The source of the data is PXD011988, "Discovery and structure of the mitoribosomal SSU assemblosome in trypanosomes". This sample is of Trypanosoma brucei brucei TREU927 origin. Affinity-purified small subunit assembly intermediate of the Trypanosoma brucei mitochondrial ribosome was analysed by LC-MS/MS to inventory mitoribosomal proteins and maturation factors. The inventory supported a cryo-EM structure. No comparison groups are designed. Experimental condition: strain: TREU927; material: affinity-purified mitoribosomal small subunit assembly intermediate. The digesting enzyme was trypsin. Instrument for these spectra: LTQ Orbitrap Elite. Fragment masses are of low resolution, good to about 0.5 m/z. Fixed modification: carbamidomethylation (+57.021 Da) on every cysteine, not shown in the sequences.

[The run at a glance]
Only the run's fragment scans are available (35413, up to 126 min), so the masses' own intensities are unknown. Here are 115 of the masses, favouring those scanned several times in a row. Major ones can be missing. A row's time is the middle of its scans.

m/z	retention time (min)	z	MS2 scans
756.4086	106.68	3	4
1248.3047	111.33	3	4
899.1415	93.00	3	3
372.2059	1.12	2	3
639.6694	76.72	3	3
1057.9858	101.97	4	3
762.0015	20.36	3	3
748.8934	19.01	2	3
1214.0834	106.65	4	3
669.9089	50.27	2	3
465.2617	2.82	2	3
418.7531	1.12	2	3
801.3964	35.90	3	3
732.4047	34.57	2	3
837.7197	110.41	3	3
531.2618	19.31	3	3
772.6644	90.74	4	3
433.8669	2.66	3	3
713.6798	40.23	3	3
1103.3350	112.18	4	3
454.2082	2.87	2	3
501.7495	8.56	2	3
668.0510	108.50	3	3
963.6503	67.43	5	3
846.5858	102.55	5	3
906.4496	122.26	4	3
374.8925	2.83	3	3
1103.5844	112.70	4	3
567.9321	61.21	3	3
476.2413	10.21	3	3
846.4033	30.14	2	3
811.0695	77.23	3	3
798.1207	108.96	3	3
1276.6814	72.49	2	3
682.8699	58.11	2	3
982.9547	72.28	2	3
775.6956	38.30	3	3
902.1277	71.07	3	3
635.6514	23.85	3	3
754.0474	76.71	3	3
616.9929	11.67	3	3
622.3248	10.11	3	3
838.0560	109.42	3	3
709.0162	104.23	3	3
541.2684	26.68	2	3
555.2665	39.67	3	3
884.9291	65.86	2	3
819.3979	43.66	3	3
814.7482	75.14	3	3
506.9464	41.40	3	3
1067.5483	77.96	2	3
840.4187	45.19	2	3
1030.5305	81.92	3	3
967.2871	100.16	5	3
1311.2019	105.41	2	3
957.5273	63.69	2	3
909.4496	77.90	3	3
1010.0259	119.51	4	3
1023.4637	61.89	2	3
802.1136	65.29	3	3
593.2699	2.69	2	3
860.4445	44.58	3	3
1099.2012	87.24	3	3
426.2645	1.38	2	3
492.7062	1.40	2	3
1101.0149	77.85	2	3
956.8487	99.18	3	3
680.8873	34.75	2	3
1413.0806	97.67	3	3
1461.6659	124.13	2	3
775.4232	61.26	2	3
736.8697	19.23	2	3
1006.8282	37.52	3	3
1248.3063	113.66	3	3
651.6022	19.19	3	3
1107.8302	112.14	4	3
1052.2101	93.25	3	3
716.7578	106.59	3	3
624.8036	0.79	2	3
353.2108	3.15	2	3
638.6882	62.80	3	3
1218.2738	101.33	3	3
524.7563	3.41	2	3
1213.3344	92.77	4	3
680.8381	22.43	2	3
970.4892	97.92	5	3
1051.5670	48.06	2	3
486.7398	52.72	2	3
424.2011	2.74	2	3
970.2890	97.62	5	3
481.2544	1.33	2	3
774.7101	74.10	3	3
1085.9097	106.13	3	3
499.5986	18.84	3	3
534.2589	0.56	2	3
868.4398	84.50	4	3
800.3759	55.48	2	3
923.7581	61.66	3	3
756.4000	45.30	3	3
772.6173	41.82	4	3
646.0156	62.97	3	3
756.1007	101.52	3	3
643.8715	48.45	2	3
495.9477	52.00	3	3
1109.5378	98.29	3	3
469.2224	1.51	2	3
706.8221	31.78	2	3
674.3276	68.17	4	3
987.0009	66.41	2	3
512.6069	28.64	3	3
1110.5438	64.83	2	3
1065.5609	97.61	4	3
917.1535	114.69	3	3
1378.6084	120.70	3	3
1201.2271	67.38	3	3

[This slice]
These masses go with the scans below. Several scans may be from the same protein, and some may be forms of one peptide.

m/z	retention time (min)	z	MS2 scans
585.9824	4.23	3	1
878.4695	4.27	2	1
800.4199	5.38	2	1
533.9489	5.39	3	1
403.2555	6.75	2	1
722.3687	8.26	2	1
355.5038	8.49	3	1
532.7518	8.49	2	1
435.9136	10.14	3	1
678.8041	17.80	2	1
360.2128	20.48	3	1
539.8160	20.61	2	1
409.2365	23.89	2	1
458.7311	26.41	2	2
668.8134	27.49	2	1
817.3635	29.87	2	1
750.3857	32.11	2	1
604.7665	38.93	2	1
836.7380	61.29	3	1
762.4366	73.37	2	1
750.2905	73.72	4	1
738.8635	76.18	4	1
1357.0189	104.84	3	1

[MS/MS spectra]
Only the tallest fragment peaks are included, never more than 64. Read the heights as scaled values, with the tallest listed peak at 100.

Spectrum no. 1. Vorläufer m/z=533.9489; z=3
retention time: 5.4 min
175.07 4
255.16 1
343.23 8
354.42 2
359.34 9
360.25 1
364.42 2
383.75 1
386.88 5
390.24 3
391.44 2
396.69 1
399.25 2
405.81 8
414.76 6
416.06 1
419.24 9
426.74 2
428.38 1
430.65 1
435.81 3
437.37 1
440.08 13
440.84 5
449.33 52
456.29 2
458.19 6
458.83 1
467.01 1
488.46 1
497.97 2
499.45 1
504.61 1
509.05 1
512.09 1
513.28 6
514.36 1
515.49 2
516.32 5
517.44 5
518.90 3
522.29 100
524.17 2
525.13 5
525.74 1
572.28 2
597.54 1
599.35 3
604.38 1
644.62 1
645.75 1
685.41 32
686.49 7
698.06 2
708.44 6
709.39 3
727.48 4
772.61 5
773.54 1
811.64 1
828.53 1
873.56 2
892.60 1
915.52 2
What each peak is: 343.23 [y7++]; 386.88 [y8++]; 405.81 [b7-H2O++]; 414.76 [b7++]; 449.33 [b8-H2O++]; 599.35 [b5]; 685.41 [y7]; 686.49 [y7 isotope]; 772.61 [y8]; 773.54 [y8 isotope]
ID: RLEEAQTSPAPTTAK
Confidence: 90%
From: Small ribosomal subunit protein uS5 C-terminal domain-containing protein (Tb10.70.0530, Q38AX6)

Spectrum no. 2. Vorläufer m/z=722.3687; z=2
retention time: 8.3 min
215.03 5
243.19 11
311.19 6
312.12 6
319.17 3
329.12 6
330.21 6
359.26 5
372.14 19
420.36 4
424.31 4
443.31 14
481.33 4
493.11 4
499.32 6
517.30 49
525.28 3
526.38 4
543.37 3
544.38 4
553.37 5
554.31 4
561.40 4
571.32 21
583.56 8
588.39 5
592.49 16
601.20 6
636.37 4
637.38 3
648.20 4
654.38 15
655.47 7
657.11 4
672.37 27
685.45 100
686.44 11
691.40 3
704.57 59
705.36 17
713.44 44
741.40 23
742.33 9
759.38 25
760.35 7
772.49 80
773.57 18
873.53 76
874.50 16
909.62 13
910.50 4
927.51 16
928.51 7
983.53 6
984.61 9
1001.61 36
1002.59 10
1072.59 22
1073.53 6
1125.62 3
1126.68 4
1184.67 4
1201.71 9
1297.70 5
Against scan 1, the neutral mass is about 156.10 Da lighter. Shared peaks include that scan's y7 and y8. Moved by the same mass: that scan's b5 to 443.31 (b4 here).
What each peak is: 243.19 [b2]; 319.17 [y3]; 372.14 [b3]; 420.36 [y4]; 443.31 [b4]; 499.32 [y5-H2O]; 517.30 [y5]; 543.37 [a5]; 553.37 [b5-H2O]; 571.32 [b5]; 588.39 [y6]; 592.49 [y12-H2O++]; 654.38 [b6-H2O]; 672.37 [b6]; 685.45 [y7]; 686.44 [y7 isotope]; 713.44 [parent-H2O++]; 741.40 [b7-H2O]; 759.38 [b7]; 760.35 [b7 isotope]; 772.49 [y8]; 773.57 [y8 isotope]; 873.53 [y9]; 874.50 [y9 isotope]; 909.62 [b9-H2O]; 927.51 [b9]; 928.51 [b9 isotope]; 983.53 [y10-H2O]; 984.61 [y10-NH3]; 1001.61 [y10]; 1002.59 [y10 isotope]; 1072.59 [y11]; 1073.53 [y11 isotope]; 1125.62 [b11]; 1184.67 [y12-NH3]; 1201.71 [y12]; 1297.70 [b13]
ID: LEEAQTSPAPTTAK
Confidence: 99%
From: Small ribosomal subunit protein uS5 C-terminal domain-containing protein (Tb10.70.0530, Q38AX6)

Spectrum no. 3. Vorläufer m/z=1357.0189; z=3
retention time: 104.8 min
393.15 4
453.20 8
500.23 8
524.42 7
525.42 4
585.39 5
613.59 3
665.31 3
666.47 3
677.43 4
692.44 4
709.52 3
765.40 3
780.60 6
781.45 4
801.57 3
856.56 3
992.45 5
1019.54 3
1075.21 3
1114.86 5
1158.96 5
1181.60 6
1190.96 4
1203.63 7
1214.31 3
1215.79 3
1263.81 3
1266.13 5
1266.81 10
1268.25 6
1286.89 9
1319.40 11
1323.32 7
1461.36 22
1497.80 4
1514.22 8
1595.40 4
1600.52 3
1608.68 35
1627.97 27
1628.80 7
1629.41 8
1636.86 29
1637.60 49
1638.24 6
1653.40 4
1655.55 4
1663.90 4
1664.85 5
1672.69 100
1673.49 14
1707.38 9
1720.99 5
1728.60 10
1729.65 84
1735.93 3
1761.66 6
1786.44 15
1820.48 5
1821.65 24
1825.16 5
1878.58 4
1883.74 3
What each peak is: nothing assigned
ID: none found

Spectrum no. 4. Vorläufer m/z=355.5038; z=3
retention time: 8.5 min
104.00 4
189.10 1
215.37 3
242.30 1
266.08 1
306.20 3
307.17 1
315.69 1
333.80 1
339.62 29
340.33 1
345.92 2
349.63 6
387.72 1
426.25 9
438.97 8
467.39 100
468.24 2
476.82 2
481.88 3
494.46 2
What each peak is: 306.20 [y2]; 349.63 [parent-H2O+++]; 438.97 [y7++]; 467.39 [y8++]
ID: MGLRGDEMR
Confidence: 99%
From: Small ribosomal subunit protein uS5 C-terminal domain-containing protein (Tb10.70.0530, Q38AX6)

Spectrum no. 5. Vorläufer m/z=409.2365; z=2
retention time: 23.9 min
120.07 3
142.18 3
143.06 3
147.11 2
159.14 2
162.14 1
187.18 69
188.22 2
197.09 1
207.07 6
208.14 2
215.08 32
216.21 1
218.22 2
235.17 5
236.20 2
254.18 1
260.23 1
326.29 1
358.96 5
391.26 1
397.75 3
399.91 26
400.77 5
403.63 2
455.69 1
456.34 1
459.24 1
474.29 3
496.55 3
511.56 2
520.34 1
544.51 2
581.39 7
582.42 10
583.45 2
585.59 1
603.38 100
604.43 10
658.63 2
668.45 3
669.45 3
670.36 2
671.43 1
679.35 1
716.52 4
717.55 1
What each peak is: 187.18 [a2]; 215.08 [b2]; 358.96 [y6++]; 399.91 [parent-H2O++]; 474.29 [y4]; 603.38 [y5]; 604.43 [y5 isotope]; 716.52 [y6]; 717.55 [y6 isotope]
ID: TLEDVLK
Confidence: 99%
From: Small ribosomal subunit protein uS5 C-terminal domain-containing protein (Tb10.70.0530, Q38AX6)

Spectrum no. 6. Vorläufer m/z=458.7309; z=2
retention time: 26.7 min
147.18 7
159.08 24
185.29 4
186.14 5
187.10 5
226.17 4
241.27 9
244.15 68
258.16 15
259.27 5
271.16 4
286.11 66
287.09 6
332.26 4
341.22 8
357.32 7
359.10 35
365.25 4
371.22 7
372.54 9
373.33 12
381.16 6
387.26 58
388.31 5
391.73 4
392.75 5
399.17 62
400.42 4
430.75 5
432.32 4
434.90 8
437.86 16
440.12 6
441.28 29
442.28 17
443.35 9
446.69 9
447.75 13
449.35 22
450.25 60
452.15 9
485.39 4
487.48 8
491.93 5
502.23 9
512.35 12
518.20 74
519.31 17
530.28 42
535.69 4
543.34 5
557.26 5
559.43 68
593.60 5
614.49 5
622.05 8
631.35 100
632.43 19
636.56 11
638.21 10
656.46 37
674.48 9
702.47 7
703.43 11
What each peak is: 258.16 [a3]; 286.11 [b3]; 371.22 [a4]; 381.16 [b4-H2O]; 387.26 [y3]; 388.31 [y3 isotope]; 399.17 [b4]; 502.23 [a5]; 518.20 [y4]; 519.31 [y4 isotope]; 530.28 [b5]; 631.35 [y5]; 632.43 [y5 isotope]
ID: DGLLMPDR
Confidence: 95%
From: Small ribosomal subunit protein uS5 C-terminal domain-containing protein (Tb10.70.0530, Q38AX6)

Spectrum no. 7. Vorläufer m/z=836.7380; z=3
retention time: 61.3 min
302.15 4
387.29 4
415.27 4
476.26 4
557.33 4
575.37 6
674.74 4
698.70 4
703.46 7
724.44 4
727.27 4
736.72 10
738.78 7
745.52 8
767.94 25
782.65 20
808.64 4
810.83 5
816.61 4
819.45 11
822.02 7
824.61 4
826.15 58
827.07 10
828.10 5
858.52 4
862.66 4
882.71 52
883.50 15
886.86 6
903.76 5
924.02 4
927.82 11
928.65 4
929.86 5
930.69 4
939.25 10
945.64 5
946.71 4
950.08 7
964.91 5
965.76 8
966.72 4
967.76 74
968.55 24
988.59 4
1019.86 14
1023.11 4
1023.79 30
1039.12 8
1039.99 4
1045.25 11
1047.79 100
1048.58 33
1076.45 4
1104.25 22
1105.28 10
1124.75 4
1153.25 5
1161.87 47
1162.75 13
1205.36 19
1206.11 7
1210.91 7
What each peak is: 302.15 [b3]; 415.27 [b4]; 575.37 [b5]; 703.46 [y6]; 727.27 [b7-H2O]; 736.72 [y19+++]; 738.78 [y12++]; 745.52 [b7]; 782.65 [y13++ or b14++]; 826.15 [y14++]; 858.52 [b8]; 882.71 [y15++]; 939.25 [y16++]; 967.76 [y17++]; 1047.79 [y18++]; 1076.45 [y9]; 1104.25 [y19++]; 1161.87 [y20++]; 1205.36 [y21++]
ID: VSDLCGLLSSEDRMEIEQAIDK
Confidence: 99%
From: TPM domain-containing protein (Tb03.30P12.840, Q57ZB7)

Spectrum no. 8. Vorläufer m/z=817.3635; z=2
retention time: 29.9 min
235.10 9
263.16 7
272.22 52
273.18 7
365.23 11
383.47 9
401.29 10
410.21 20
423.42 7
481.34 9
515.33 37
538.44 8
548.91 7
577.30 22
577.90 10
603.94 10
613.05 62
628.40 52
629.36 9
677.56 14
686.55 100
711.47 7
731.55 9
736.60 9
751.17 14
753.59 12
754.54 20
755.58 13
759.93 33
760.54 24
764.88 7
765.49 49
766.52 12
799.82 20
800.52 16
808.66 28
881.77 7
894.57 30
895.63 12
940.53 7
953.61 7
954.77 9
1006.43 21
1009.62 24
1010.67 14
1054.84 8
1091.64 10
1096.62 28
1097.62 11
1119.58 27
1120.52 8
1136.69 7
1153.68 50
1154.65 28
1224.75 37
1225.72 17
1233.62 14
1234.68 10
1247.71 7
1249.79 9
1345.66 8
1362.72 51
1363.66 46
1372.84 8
What each peak is: 235.10 [a2]; 263.16 [b2]; 272.22 [y2]; 401.29 [y3]; 410.21 [b3]; 481.34 [b4]; 515.33 [y4]; 538.44 [b5]; 548.91 [y9++]; 577.30 [y10++]; 613.05 [y11++]; 628.40 [y5]; 629.36 [y5 isotope]; 677.56 [y12-H2O++]; 686.55 [y12++]; 759.93 [y13++]; 765.49 [y6]; 766.52 [y6 isotope]; 808.66 [parent-H2O++]; 894.57 [y7]; 895.63 [y7 isotope]; 1006.43 [b9]; 1009.62 [y8]; 1010.67 [y8 isotope]; 1096.62 [y9]; 1097.62 [y9 isotope]; 1119.58 [b10]; 1120.52 [b10 isotope]; 1136.69 [y10-NH3]; 1153.68 [y10]; 1154.65 [y10 isotope]; 1224.75 [y11]; 1225.72 [y11 isotope]; 1233.62 [b11]; 1234.68 [b11 isotope]; 1345.66 [b12-NH3]; 1362.72 [b12]; 1363.66 [b12 isotope]
ID: DFFAGSDEHLNEPR
Confidence: 99%
From: Small ribosomal subunit protein uS5 C-terminal domain-containing protein (Tb10.70.0530, Q38AX6)

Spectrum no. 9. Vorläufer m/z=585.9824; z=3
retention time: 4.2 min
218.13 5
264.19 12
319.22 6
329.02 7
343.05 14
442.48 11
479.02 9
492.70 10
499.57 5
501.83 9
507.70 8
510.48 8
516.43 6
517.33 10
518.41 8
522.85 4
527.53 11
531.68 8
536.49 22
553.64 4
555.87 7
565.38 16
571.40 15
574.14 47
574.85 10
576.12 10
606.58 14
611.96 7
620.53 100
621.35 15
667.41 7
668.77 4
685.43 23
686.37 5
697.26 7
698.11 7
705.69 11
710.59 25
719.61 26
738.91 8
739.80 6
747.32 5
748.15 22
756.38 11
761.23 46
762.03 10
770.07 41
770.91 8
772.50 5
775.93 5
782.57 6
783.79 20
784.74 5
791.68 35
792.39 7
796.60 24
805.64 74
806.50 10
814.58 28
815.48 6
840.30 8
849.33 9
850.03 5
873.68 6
Against scan 2, the neutral mass is about 312.20 Da heavier. Recurring here: that scan's y3, y5, y7 and y8.
What each peak is: 218.13 [y2]; 319.22 [y3]; 343.05 [b5++ or y7++]; 442.48 [b7++]; 517.33 [y5]; 536.49 [b9++]; 571.40 [y6-NH3]; 620.53 [b11++]; 685.43 [y7]; 686.37 [y7 isotope]; 710.59 [b13-H2O++]; 719.61 [b13++]; 770.07 [b14++]; 772.50 [y8]; 796.60 [b15-H2O++]; 805.64 [b15++]
ID: RRLEEAQTSPAPTTAK
Confidence: 99%
From: Small ribosomal subunit protein uS5 C-terminal domain-containing protein (Tb10.70.0530, Q38AX6)

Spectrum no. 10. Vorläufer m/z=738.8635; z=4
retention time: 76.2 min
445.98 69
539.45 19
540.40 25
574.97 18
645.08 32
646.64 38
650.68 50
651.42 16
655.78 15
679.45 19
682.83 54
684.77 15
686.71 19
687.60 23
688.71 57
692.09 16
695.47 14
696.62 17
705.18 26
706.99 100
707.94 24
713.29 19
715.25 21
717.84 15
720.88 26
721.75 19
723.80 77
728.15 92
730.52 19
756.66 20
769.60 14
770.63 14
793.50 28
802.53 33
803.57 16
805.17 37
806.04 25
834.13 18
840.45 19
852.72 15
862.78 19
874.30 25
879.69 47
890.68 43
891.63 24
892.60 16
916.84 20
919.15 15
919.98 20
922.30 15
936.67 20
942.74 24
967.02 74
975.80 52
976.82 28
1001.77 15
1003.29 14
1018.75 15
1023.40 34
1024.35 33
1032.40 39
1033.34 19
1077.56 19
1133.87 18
What each peak is: nothing assigned
ID: unidentified

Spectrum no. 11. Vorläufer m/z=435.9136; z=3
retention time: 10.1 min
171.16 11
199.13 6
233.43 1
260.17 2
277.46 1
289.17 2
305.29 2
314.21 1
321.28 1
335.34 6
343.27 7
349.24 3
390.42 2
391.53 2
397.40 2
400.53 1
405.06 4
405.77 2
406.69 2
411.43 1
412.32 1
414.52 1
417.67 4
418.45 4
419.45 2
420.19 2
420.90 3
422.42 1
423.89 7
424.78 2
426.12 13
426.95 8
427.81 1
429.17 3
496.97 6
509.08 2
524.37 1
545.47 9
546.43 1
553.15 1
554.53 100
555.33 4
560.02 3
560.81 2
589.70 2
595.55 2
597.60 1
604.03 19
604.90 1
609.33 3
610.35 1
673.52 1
What each peak is: 171.16 [a2]; 305.29 [y5++]; 349.24 [b6++]; 496.97 [y8++]; 545.47 [y9-H2O++]; 554.53 [y9++]; 604.03 [y10++]; 609.33 [y5]; 610.35 [y5 isotope]
ID: VVDNRLPDHLK
Confidence: 99%
From: Small ribosomal subunit protein uS5 C-terminal domain-containing protein (Tb10.70.0530, Q38AX6)

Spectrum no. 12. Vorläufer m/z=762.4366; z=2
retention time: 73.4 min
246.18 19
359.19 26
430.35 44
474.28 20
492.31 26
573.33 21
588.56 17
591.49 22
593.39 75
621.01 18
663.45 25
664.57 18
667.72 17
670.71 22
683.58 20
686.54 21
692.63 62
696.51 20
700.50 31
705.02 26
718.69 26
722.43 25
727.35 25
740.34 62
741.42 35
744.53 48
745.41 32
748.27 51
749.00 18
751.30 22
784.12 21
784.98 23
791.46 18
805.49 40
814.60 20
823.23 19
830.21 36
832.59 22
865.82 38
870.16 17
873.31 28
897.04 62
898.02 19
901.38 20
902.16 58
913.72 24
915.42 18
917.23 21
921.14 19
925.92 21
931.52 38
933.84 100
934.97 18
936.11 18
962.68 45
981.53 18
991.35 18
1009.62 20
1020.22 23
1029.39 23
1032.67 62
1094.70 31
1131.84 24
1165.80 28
What each peak is: 246.18 [y2]; 359.19 [y3]; 430.35 [y4]; 474.28 [b5-H2O]; 492.31 [b5]; 573.33 [b6-H2O]; 591.49 [b6]; 593.39 [y5]; 683.58 [y12++]; 692.63 [y6]; 805.49 [y7]; 814.60 [b8-H2O]; 832.59 [b8]; 931.52 [b9]; 933.84 [y8]; 934.97 [y8 isotope]; 1032.67 [y9]; 1094.70 [b10]; 1131.84 [y10]; 1165.80 [b11]
ID: ASYAVVQLVYAIAR
Confidence: 90%
From: TPM domain-containing protein (Tb03.30P12.840, Q57ZB7)

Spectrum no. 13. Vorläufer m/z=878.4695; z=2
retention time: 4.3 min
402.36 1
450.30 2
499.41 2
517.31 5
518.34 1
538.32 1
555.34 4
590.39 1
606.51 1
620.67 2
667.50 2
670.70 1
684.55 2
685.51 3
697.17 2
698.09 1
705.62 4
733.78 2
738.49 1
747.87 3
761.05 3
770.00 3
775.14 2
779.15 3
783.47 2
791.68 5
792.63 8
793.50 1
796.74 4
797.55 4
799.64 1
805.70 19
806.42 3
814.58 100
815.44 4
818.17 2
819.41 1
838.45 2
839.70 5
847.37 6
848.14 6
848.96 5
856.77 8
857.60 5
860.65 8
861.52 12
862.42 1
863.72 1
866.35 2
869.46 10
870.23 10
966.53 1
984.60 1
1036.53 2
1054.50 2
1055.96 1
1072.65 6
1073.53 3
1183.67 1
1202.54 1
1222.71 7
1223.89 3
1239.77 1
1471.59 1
The same neutral mass as scan 9, in a different charge state and at about the same time. The peaks in common include scan 9's b15++, y5 and y7.
What each peak is: 517.31 [y5]; 518.34 [y5 isotope]; 555.34 [b4]; 685.51 [y7]; 805.70 [b15++]; 869.46 [parent-H2O++]; 1072.65 [y11]; 1073.53 [y11 isotope]; 1222.71 [b11-NH3]; 1223.89 [b11-NH3 isotope]
ID: RRLEEAQTSPAPTTAK
Confidence: 90%
From: Small ribosomal subunit protein uS5 C-terminal domain-containing protein (Tb10.70.0530, Q38AX6)

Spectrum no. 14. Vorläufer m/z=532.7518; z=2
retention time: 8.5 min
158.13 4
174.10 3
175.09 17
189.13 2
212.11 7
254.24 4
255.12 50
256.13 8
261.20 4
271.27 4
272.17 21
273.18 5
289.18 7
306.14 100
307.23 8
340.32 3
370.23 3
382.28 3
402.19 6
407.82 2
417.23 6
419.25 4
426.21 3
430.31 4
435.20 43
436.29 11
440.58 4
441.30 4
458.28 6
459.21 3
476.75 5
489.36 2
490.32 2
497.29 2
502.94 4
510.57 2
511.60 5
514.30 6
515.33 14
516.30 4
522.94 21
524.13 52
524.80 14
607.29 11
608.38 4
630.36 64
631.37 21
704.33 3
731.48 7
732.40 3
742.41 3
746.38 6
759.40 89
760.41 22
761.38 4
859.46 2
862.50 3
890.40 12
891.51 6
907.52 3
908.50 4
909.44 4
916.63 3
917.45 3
What each peak is: 158.13 [y1-NH3]; 175.09 [y1]; 189.13 [b2]; 289.18 [y2-NH3]; 306.14 [y2]; 417.23 [y3-H2O]; 435.20 [y3]; 436.29 [y3 isotope]; 441.30 [b4-NH3]; 458.28 [b4]; 497.29 [b5-H2O]; 515.33 [b5]; 516.30 [b5 isotope]; 524.13 [parent-H2O++]; 607.29 [y5]; 608.38 [y5 isotope]; 630.36 [b6]; 631.37 [b6 isotope]; 742.41 [b7-NH3]; 746.38 [y6-NH3]; 759.40 [b7]; 760.41 [b7 isotope]; 859.46 [y7-NH3]; 890.40 [b8]; 891.51 [b8 isotope]
ID: MGLRGDEMR
Confidence: 99%
From: Small ribosomal subunit protein uS5 C-terminal domain-containing protein (Tb10.70.0530, Q38AX6)

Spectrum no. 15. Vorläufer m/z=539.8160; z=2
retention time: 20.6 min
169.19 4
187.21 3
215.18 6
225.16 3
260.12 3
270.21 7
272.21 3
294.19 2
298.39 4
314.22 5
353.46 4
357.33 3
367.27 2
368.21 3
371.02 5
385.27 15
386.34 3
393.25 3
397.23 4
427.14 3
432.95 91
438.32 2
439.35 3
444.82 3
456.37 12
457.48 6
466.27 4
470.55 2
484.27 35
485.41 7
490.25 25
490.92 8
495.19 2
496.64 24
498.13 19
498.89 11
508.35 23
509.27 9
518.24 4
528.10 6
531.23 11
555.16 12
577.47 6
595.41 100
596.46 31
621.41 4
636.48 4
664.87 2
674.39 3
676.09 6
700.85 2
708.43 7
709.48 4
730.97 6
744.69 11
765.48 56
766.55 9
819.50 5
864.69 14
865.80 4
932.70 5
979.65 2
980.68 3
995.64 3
What each peak is: 187.21 [a2]; 215.18 [b2]; 260.12 [y2]; 314.22 [b3]; 397.23 [y3]; 432.95 [y8++]; 456.37 [a5]; 466.27 [b5-H2O]; 484.27 [b5]; 485.41 [b5 isotope]; 490.25 [y9++]; 498.13 [y4]; 595.41 [y5]; 596.46 [y5 isotope]; 708.43 [y6]; 765.48 [y7]; 766.55 [y7 isotope]; 819.50 [b8]; 864.69 [y8]; 865.80 [y8 isotope]; 979.65 [y9]
ID: VDVGLPTHIK
Confidence: 99%
From: Small ribosomal subunit protein uS5 C-terminal domain-containing protein (Tb10.70.0530, Q38AX6)

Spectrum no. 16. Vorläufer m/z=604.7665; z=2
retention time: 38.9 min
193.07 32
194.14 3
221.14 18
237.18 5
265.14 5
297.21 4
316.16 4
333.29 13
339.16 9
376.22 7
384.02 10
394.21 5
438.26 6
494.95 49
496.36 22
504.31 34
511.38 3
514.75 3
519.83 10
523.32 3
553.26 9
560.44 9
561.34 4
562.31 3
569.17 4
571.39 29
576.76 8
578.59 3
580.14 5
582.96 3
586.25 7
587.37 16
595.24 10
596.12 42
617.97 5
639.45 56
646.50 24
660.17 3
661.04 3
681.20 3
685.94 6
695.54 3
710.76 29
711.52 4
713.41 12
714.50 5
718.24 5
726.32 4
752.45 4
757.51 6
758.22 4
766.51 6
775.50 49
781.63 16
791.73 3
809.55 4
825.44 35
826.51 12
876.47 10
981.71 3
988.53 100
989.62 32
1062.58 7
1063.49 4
What each peak is: 193.07 [a2]; 221.14 [b2]; 316.16 [y2-NH3]; 333.29 [y2]; 494.95 [y7++]; 496.36 [y3]; 596.12 [parent-H2O++]; 713.41 [b6]; 714.50 [b6 isotope]; 825.44 [y6]; 826.51 [y6 isotope]; 876.47 [b7]; 988.53 [y7]; 989.62 [y7 isotope]; 1062.58 [b8]; 1063.49 [b8 isotope]
ID: GYYDDVYWK
Confidence: 99%
From: Small ribosomal subunit protein uS5 C-terminal domain-containing protein (Tb10.70.0530, Q38AX6)

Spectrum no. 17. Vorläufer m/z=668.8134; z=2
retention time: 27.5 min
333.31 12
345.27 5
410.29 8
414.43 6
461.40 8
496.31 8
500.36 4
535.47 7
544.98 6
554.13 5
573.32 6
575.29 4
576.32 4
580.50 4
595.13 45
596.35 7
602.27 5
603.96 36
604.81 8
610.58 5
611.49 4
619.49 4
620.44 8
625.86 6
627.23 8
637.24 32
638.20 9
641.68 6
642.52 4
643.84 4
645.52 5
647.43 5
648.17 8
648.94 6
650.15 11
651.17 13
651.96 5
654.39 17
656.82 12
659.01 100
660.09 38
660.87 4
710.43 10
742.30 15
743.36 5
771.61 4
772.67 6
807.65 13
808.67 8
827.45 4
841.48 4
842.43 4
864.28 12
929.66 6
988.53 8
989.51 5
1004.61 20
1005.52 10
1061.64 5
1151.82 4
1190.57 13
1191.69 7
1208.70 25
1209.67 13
Relative to scan 16, this peptide measures about 128.09 Da heavier. Shared peaks include scan 16's y2, y3 and y7. Moved by the same mass: that scan's b6 to 841.48 (b7 here), b7 to 1004.61 (b8 here), b8 to 1190.57 (b9 here).
What each peak is: 333.31 [y2]; 496.31 [y3]; 576.32 [y8++]; 595.13 [y4]; 627.23 [b5]; 710.43 [y5]; 742.30 [b6]; 743.36 [b6 isotope]; 841.48 [b7]; 988.53 [y7]; 989.51 [y7 isotope]; 1004.61 [b8]; 1005.52 [b8 isotope]; 1190.57 [b9]; 1208.70 [y9]; 1209.67 [y9 isotope]
ID: KGYYDDVYWK
Confidence: 99%
From: Small ribosomal subunit protein uS5 C-terminal domain-containing protein (Tb10.70.0530, Q38AX6)

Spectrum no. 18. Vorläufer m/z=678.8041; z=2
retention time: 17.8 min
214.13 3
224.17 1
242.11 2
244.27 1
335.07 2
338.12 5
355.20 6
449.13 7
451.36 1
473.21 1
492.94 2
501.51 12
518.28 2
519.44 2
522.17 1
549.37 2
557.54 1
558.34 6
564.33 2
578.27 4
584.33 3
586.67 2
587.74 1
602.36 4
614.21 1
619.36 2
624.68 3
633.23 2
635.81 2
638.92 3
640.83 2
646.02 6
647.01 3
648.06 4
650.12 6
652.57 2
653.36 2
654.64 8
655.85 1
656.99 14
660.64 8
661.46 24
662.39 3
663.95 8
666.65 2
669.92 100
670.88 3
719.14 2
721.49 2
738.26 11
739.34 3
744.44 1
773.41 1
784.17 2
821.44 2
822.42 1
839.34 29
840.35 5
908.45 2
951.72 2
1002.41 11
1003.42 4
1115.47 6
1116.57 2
What each peak is: 214.13 [a2]; 338.12 [b3-NH3]; 355.20 [b3]; 449.13 [y3]; 558.34 [y8++]; 578.27 [y4]; 602.36 [b5-NH3]; 669.92 [parent-H2O++]; 738.26 [y5]; 739.34 [y5 isotope]; 839.34 [y6]; 840.35 [y6 isotope]; 1002.41 [y7]; 1003.42 [y7 isotope]; 1115.47 [y8]; 1116.57 [y8 isotope]
ID: QLLYTCENCR
Confidence: 99%
From: TPM domain-containing protein (Tb03.30P12.840, Q57ZB7)

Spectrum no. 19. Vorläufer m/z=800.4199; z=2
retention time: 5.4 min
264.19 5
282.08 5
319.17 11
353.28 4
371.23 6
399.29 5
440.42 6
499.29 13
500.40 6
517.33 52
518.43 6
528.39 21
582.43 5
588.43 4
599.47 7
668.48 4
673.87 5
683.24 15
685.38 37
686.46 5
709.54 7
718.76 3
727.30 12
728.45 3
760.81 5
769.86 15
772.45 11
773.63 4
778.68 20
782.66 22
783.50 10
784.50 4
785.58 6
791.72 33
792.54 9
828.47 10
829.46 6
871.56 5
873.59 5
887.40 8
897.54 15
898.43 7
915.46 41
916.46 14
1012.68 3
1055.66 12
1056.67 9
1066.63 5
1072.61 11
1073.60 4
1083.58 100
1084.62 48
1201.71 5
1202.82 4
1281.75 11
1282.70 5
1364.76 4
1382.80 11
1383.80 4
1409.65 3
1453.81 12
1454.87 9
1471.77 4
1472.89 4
The same neutral mass as scan 1, in a different charge state and at about the same time. Shared peaks include scan 1's b5, y7 and y8.
What each peak is: 319.17 [y3]; 371.23 [a3]; 399.29 [b3]; 499.29 [y5-H2O]; 517.33 [y5]; 518.43 [y5 isotope]; 528.39 [b4]; 588.43 [y6]; 599.47 [b5]; 668.48 [y7-NH3]; 685.38 [y7]; 686.46 [y7 isotope]; 709.54 [b6-H2O]; 727.30 [b6 or b14++]; 772.45 [y8]; 773.63 [y8 isotope]; 791.72 [parent-H2O++]; 828.47 [b7]; 829.46 [b7 isotope]; 873.59 [y9]; 897.54 [b8-H2O]; 915.46 [b8]; 916.46 [b8 isotope]; 1012.68 [b9]; 1055.66 [y11-NH3 or a10]; 1066.63 [b10-NH3]; 1072.61 [y11]; 1073.60 [y11 isotope]; 1083.58 [b10]; 1084.62 [b10 isotope]; 1201.71 [y12]; 1202.82 [y12 isotope]; 1281.75 [b12]; 1282.70 [b12 isotope]; 1364.76 [b13-H2O]; 1382.80 [b13]; 1383.80 [b13 isotope]; 1453.81 [b14]; 1454.87 [b14 isotope]
ID: RLEEAQTSPAPTTAK
Confidence: 99%
From: Small ribosomal subunit protein uS5 C-terminal domain-containing protein (Tb10.70.0530, Q38AX6)

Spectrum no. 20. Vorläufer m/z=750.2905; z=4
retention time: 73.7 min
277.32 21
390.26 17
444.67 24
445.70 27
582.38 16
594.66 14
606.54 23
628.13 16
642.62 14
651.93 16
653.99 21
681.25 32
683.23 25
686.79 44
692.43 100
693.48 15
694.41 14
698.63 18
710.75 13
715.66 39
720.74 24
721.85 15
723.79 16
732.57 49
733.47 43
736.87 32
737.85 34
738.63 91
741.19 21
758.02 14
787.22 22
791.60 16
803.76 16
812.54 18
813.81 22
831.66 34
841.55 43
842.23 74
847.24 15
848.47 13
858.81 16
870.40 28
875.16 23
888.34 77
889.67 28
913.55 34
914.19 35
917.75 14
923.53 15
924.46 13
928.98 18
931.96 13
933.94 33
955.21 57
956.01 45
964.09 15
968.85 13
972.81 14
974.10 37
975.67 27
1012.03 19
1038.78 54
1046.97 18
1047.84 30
What each peak is: nothing assigned
ID: no confident match

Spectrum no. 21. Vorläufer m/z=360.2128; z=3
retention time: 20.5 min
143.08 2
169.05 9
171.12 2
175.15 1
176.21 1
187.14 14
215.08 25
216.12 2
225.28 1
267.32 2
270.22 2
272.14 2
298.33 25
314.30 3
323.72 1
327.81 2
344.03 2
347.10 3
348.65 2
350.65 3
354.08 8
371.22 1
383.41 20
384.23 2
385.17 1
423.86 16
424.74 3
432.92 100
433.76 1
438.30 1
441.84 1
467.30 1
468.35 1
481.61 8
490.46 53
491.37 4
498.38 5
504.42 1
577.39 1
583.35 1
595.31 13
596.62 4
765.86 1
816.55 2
The same neutral mass as scan 15, in a different charge state and at about the same time. Shared peaks include scan 15's b2, b3, y4, y5, y8++ and y9++.
What each peak is: 187.14 [a2]; 215.08 [b2]; 298.33 [y5++]; 314.30 [b3]; 383.41 [y7++]; 423.86 [y8-H2O++]; 432.92 [y8++]; 481.61 [y9-H2O++ or y9-NH3++]; 490.46 [y9++]; 498.38 [y4]; 595.31 [y5]
ID: VDVGLPTHIK
Confidence: 99%
From: Small ribosomal subunit protein uS5 C-terminal domain-containing protein (Tb10.70.0530, Q38AX6)

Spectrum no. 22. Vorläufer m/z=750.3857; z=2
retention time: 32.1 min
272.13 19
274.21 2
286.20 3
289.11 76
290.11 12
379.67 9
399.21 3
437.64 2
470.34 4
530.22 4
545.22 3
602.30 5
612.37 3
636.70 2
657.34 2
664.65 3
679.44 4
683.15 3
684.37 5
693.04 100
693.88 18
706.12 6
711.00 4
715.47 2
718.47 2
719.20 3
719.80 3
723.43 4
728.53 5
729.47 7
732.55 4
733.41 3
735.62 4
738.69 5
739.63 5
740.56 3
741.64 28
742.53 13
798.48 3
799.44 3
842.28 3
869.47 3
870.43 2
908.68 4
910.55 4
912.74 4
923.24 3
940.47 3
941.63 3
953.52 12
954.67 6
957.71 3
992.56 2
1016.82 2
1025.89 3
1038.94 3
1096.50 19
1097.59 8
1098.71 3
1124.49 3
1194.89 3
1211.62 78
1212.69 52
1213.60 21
Compared with scan 6, the neutral mass is about 583.31 Da heavier. Recurring here: scan 6's b3, b4 and b5.
What each peak is: 272.13 [y2-NH3]; 286.20 [b3]; 289.11 [y2]; 379.67 [y6++]; 399.21 [b4]; 530.22 [b5]; 602.30 [y5]; 693.04 [y12++]; 741.64 [parent-H2O++]; 953.52 [y8-NH3]; 954.67 [y8-NH3 isotope]; 1096.50 [b10]; 1097.59 [b10 isotope]; 1211.62 [b11]; 1212.69 [b11 isotope]
ID: DGLLMPDRVVDNR
Confidence: 99%
From: Small ribosomal subunit protein uS5 C-terminal domain-containing protein (Tb10.70.0530, Q38AX6)

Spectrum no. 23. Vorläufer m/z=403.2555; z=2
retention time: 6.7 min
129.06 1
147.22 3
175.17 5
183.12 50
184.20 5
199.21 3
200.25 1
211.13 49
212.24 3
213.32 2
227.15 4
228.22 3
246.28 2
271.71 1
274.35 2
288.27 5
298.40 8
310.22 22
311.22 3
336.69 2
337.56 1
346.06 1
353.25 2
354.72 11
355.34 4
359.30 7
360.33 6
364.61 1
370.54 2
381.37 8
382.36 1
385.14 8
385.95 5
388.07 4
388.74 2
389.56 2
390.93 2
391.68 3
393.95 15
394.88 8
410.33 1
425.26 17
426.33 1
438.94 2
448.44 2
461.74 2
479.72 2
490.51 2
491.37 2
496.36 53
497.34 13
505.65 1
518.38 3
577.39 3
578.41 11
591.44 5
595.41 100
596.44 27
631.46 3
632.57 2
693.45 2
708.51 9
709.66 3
What each peak is: 175.17 [y1]; 183.12 [a2]; 211.13 [b2]; 288.27 [y2]; 310.22 [b3]; 353.25 [a4]; 354.72 [y6++]; 381.37 [b4]; 382.36 [b4 isotope]; 425.26 [y3]; 426.33 [y3 isotope]; 496.36 [y4]; 497.34 [y4 isotope]; 518.38 [b5]; 577.39 [y5-H2O]; 578.41 [y5-NH3]; 595.41 [y5]; 596.44 [y5 isotope]; 631.46 [b6]; 708.51 [y6]; 709.66 [y6 isotope]
ID: PLVAHLR
Confidence: 90%

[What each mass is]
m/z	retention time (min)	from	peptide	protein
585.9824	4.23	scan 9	RRLEEAQTSPAPTTAK	Small ribosomal subunit protein uS5 C-terminal domain-containing protein (Q38AX6)
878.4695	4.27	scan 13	RRLEEAQTSPAPTTAK	Small ribosomal subunit protein uS5 C-terminal domain-containing protein (Q38AX6)
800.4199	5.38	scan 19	RLEEAQTSPAPTTAK	Small ribosomal subunit protein uS5 C-terminal domain-containing protein (Q38AX6)
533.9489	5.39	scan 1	RLEEAQTSPAPTTAK	Small ribosomal subunit protein uS5 C-terminal domain-containing protein (Q38AX6)
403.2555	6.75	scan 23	PLVAHLR	-
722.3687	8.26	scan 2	LEEAQTSPAPTTAK	Small ribosomal subunit protein uS5 C-terminal domain-containing protein (Q38AX6)
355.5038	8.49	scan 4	MGLRGDEMR	Small ribosomal subunit protein uS5 C-terminal domain-containing protein (Q38AX6)
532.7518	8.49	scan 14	MGLRGDEMR	Small ribosomal subunit protein uS5 C-terminal domain-containing protein (Q38AX6)
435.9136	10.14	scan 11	VVDNRLPDHLK	Small ribosomal subunit protein uS5 C-terminal domain-containing protein (Q38AX6)
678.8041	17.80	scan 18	QLLYTCENCR	Tb03.30P12.840
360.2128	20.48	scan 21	VDVGLPTHIK	Small ribosomal subunit protein uS5 C-terminal domain-containing protein (Q38AX6)
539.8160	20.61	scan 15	VDVGLPTHIK	Small ribosomal subunit protein uS5 C-terminal domain-containing protein (Q38AX6)
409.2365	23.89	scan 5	TLEDVLK	Small ribosomal subunit protein uS5 C-terminal domain-containing protein (Q38AX6)
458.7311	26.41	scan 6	DGLLMPDR	Small ribosomal subunit protein uS5 C-terminal domain-containing protein (Q38AX6)
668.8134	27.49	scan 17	KGYYDDVYWK	Small ribosomal subunit protein uS5 C-terminal domain-containing protein (Q38AX6)
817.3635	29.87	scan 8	DFFAGSDEHLNEPR	Small ribosomal subunit protein uS5 C-terminal domain-containing protein (Q38AX6)
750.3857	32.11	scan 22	DGLLMPDRVVDNR	Small ribosomal subunit protein uS5 C-terminal domain-containing protein (Q38AX6)
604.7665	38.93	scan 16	GYYDDVYWK	Small ribosomal subunit protein uS5 C-terminal domain-containing protein (Q38AX6)
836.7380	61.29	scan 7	VSDLCGLLSSEDRMEIEQAIDK	Tb03.30P12.840
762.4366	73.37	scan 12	ASYAVVQLVYAIAR	Tb03.30P12.840
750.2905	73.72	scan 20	unknown	-
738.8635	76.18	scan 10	unknown	-
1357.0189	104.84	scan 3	unknown	-

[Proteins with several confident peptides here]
- Scans 1, 2, 4, 5, 6, 8, 9, 11, 13, 14, 15, 16, 17, 19, 21 and 22: 12 peptides of Small ribosomal subunit protein uS5 C-terminal domain-containing protein (Tb10.70.0530, Q38AX6). These scans cover residues 322-389, 395-401 and 420-429 of its 435 residues.
- Scans 7, 12 and 18: 3 peptides of TPM domain-containing protein (Tb03.30P12.840, Q57ZB7). These scans cover residues 114-135, 223-236 and 390-399 of its 438 residues.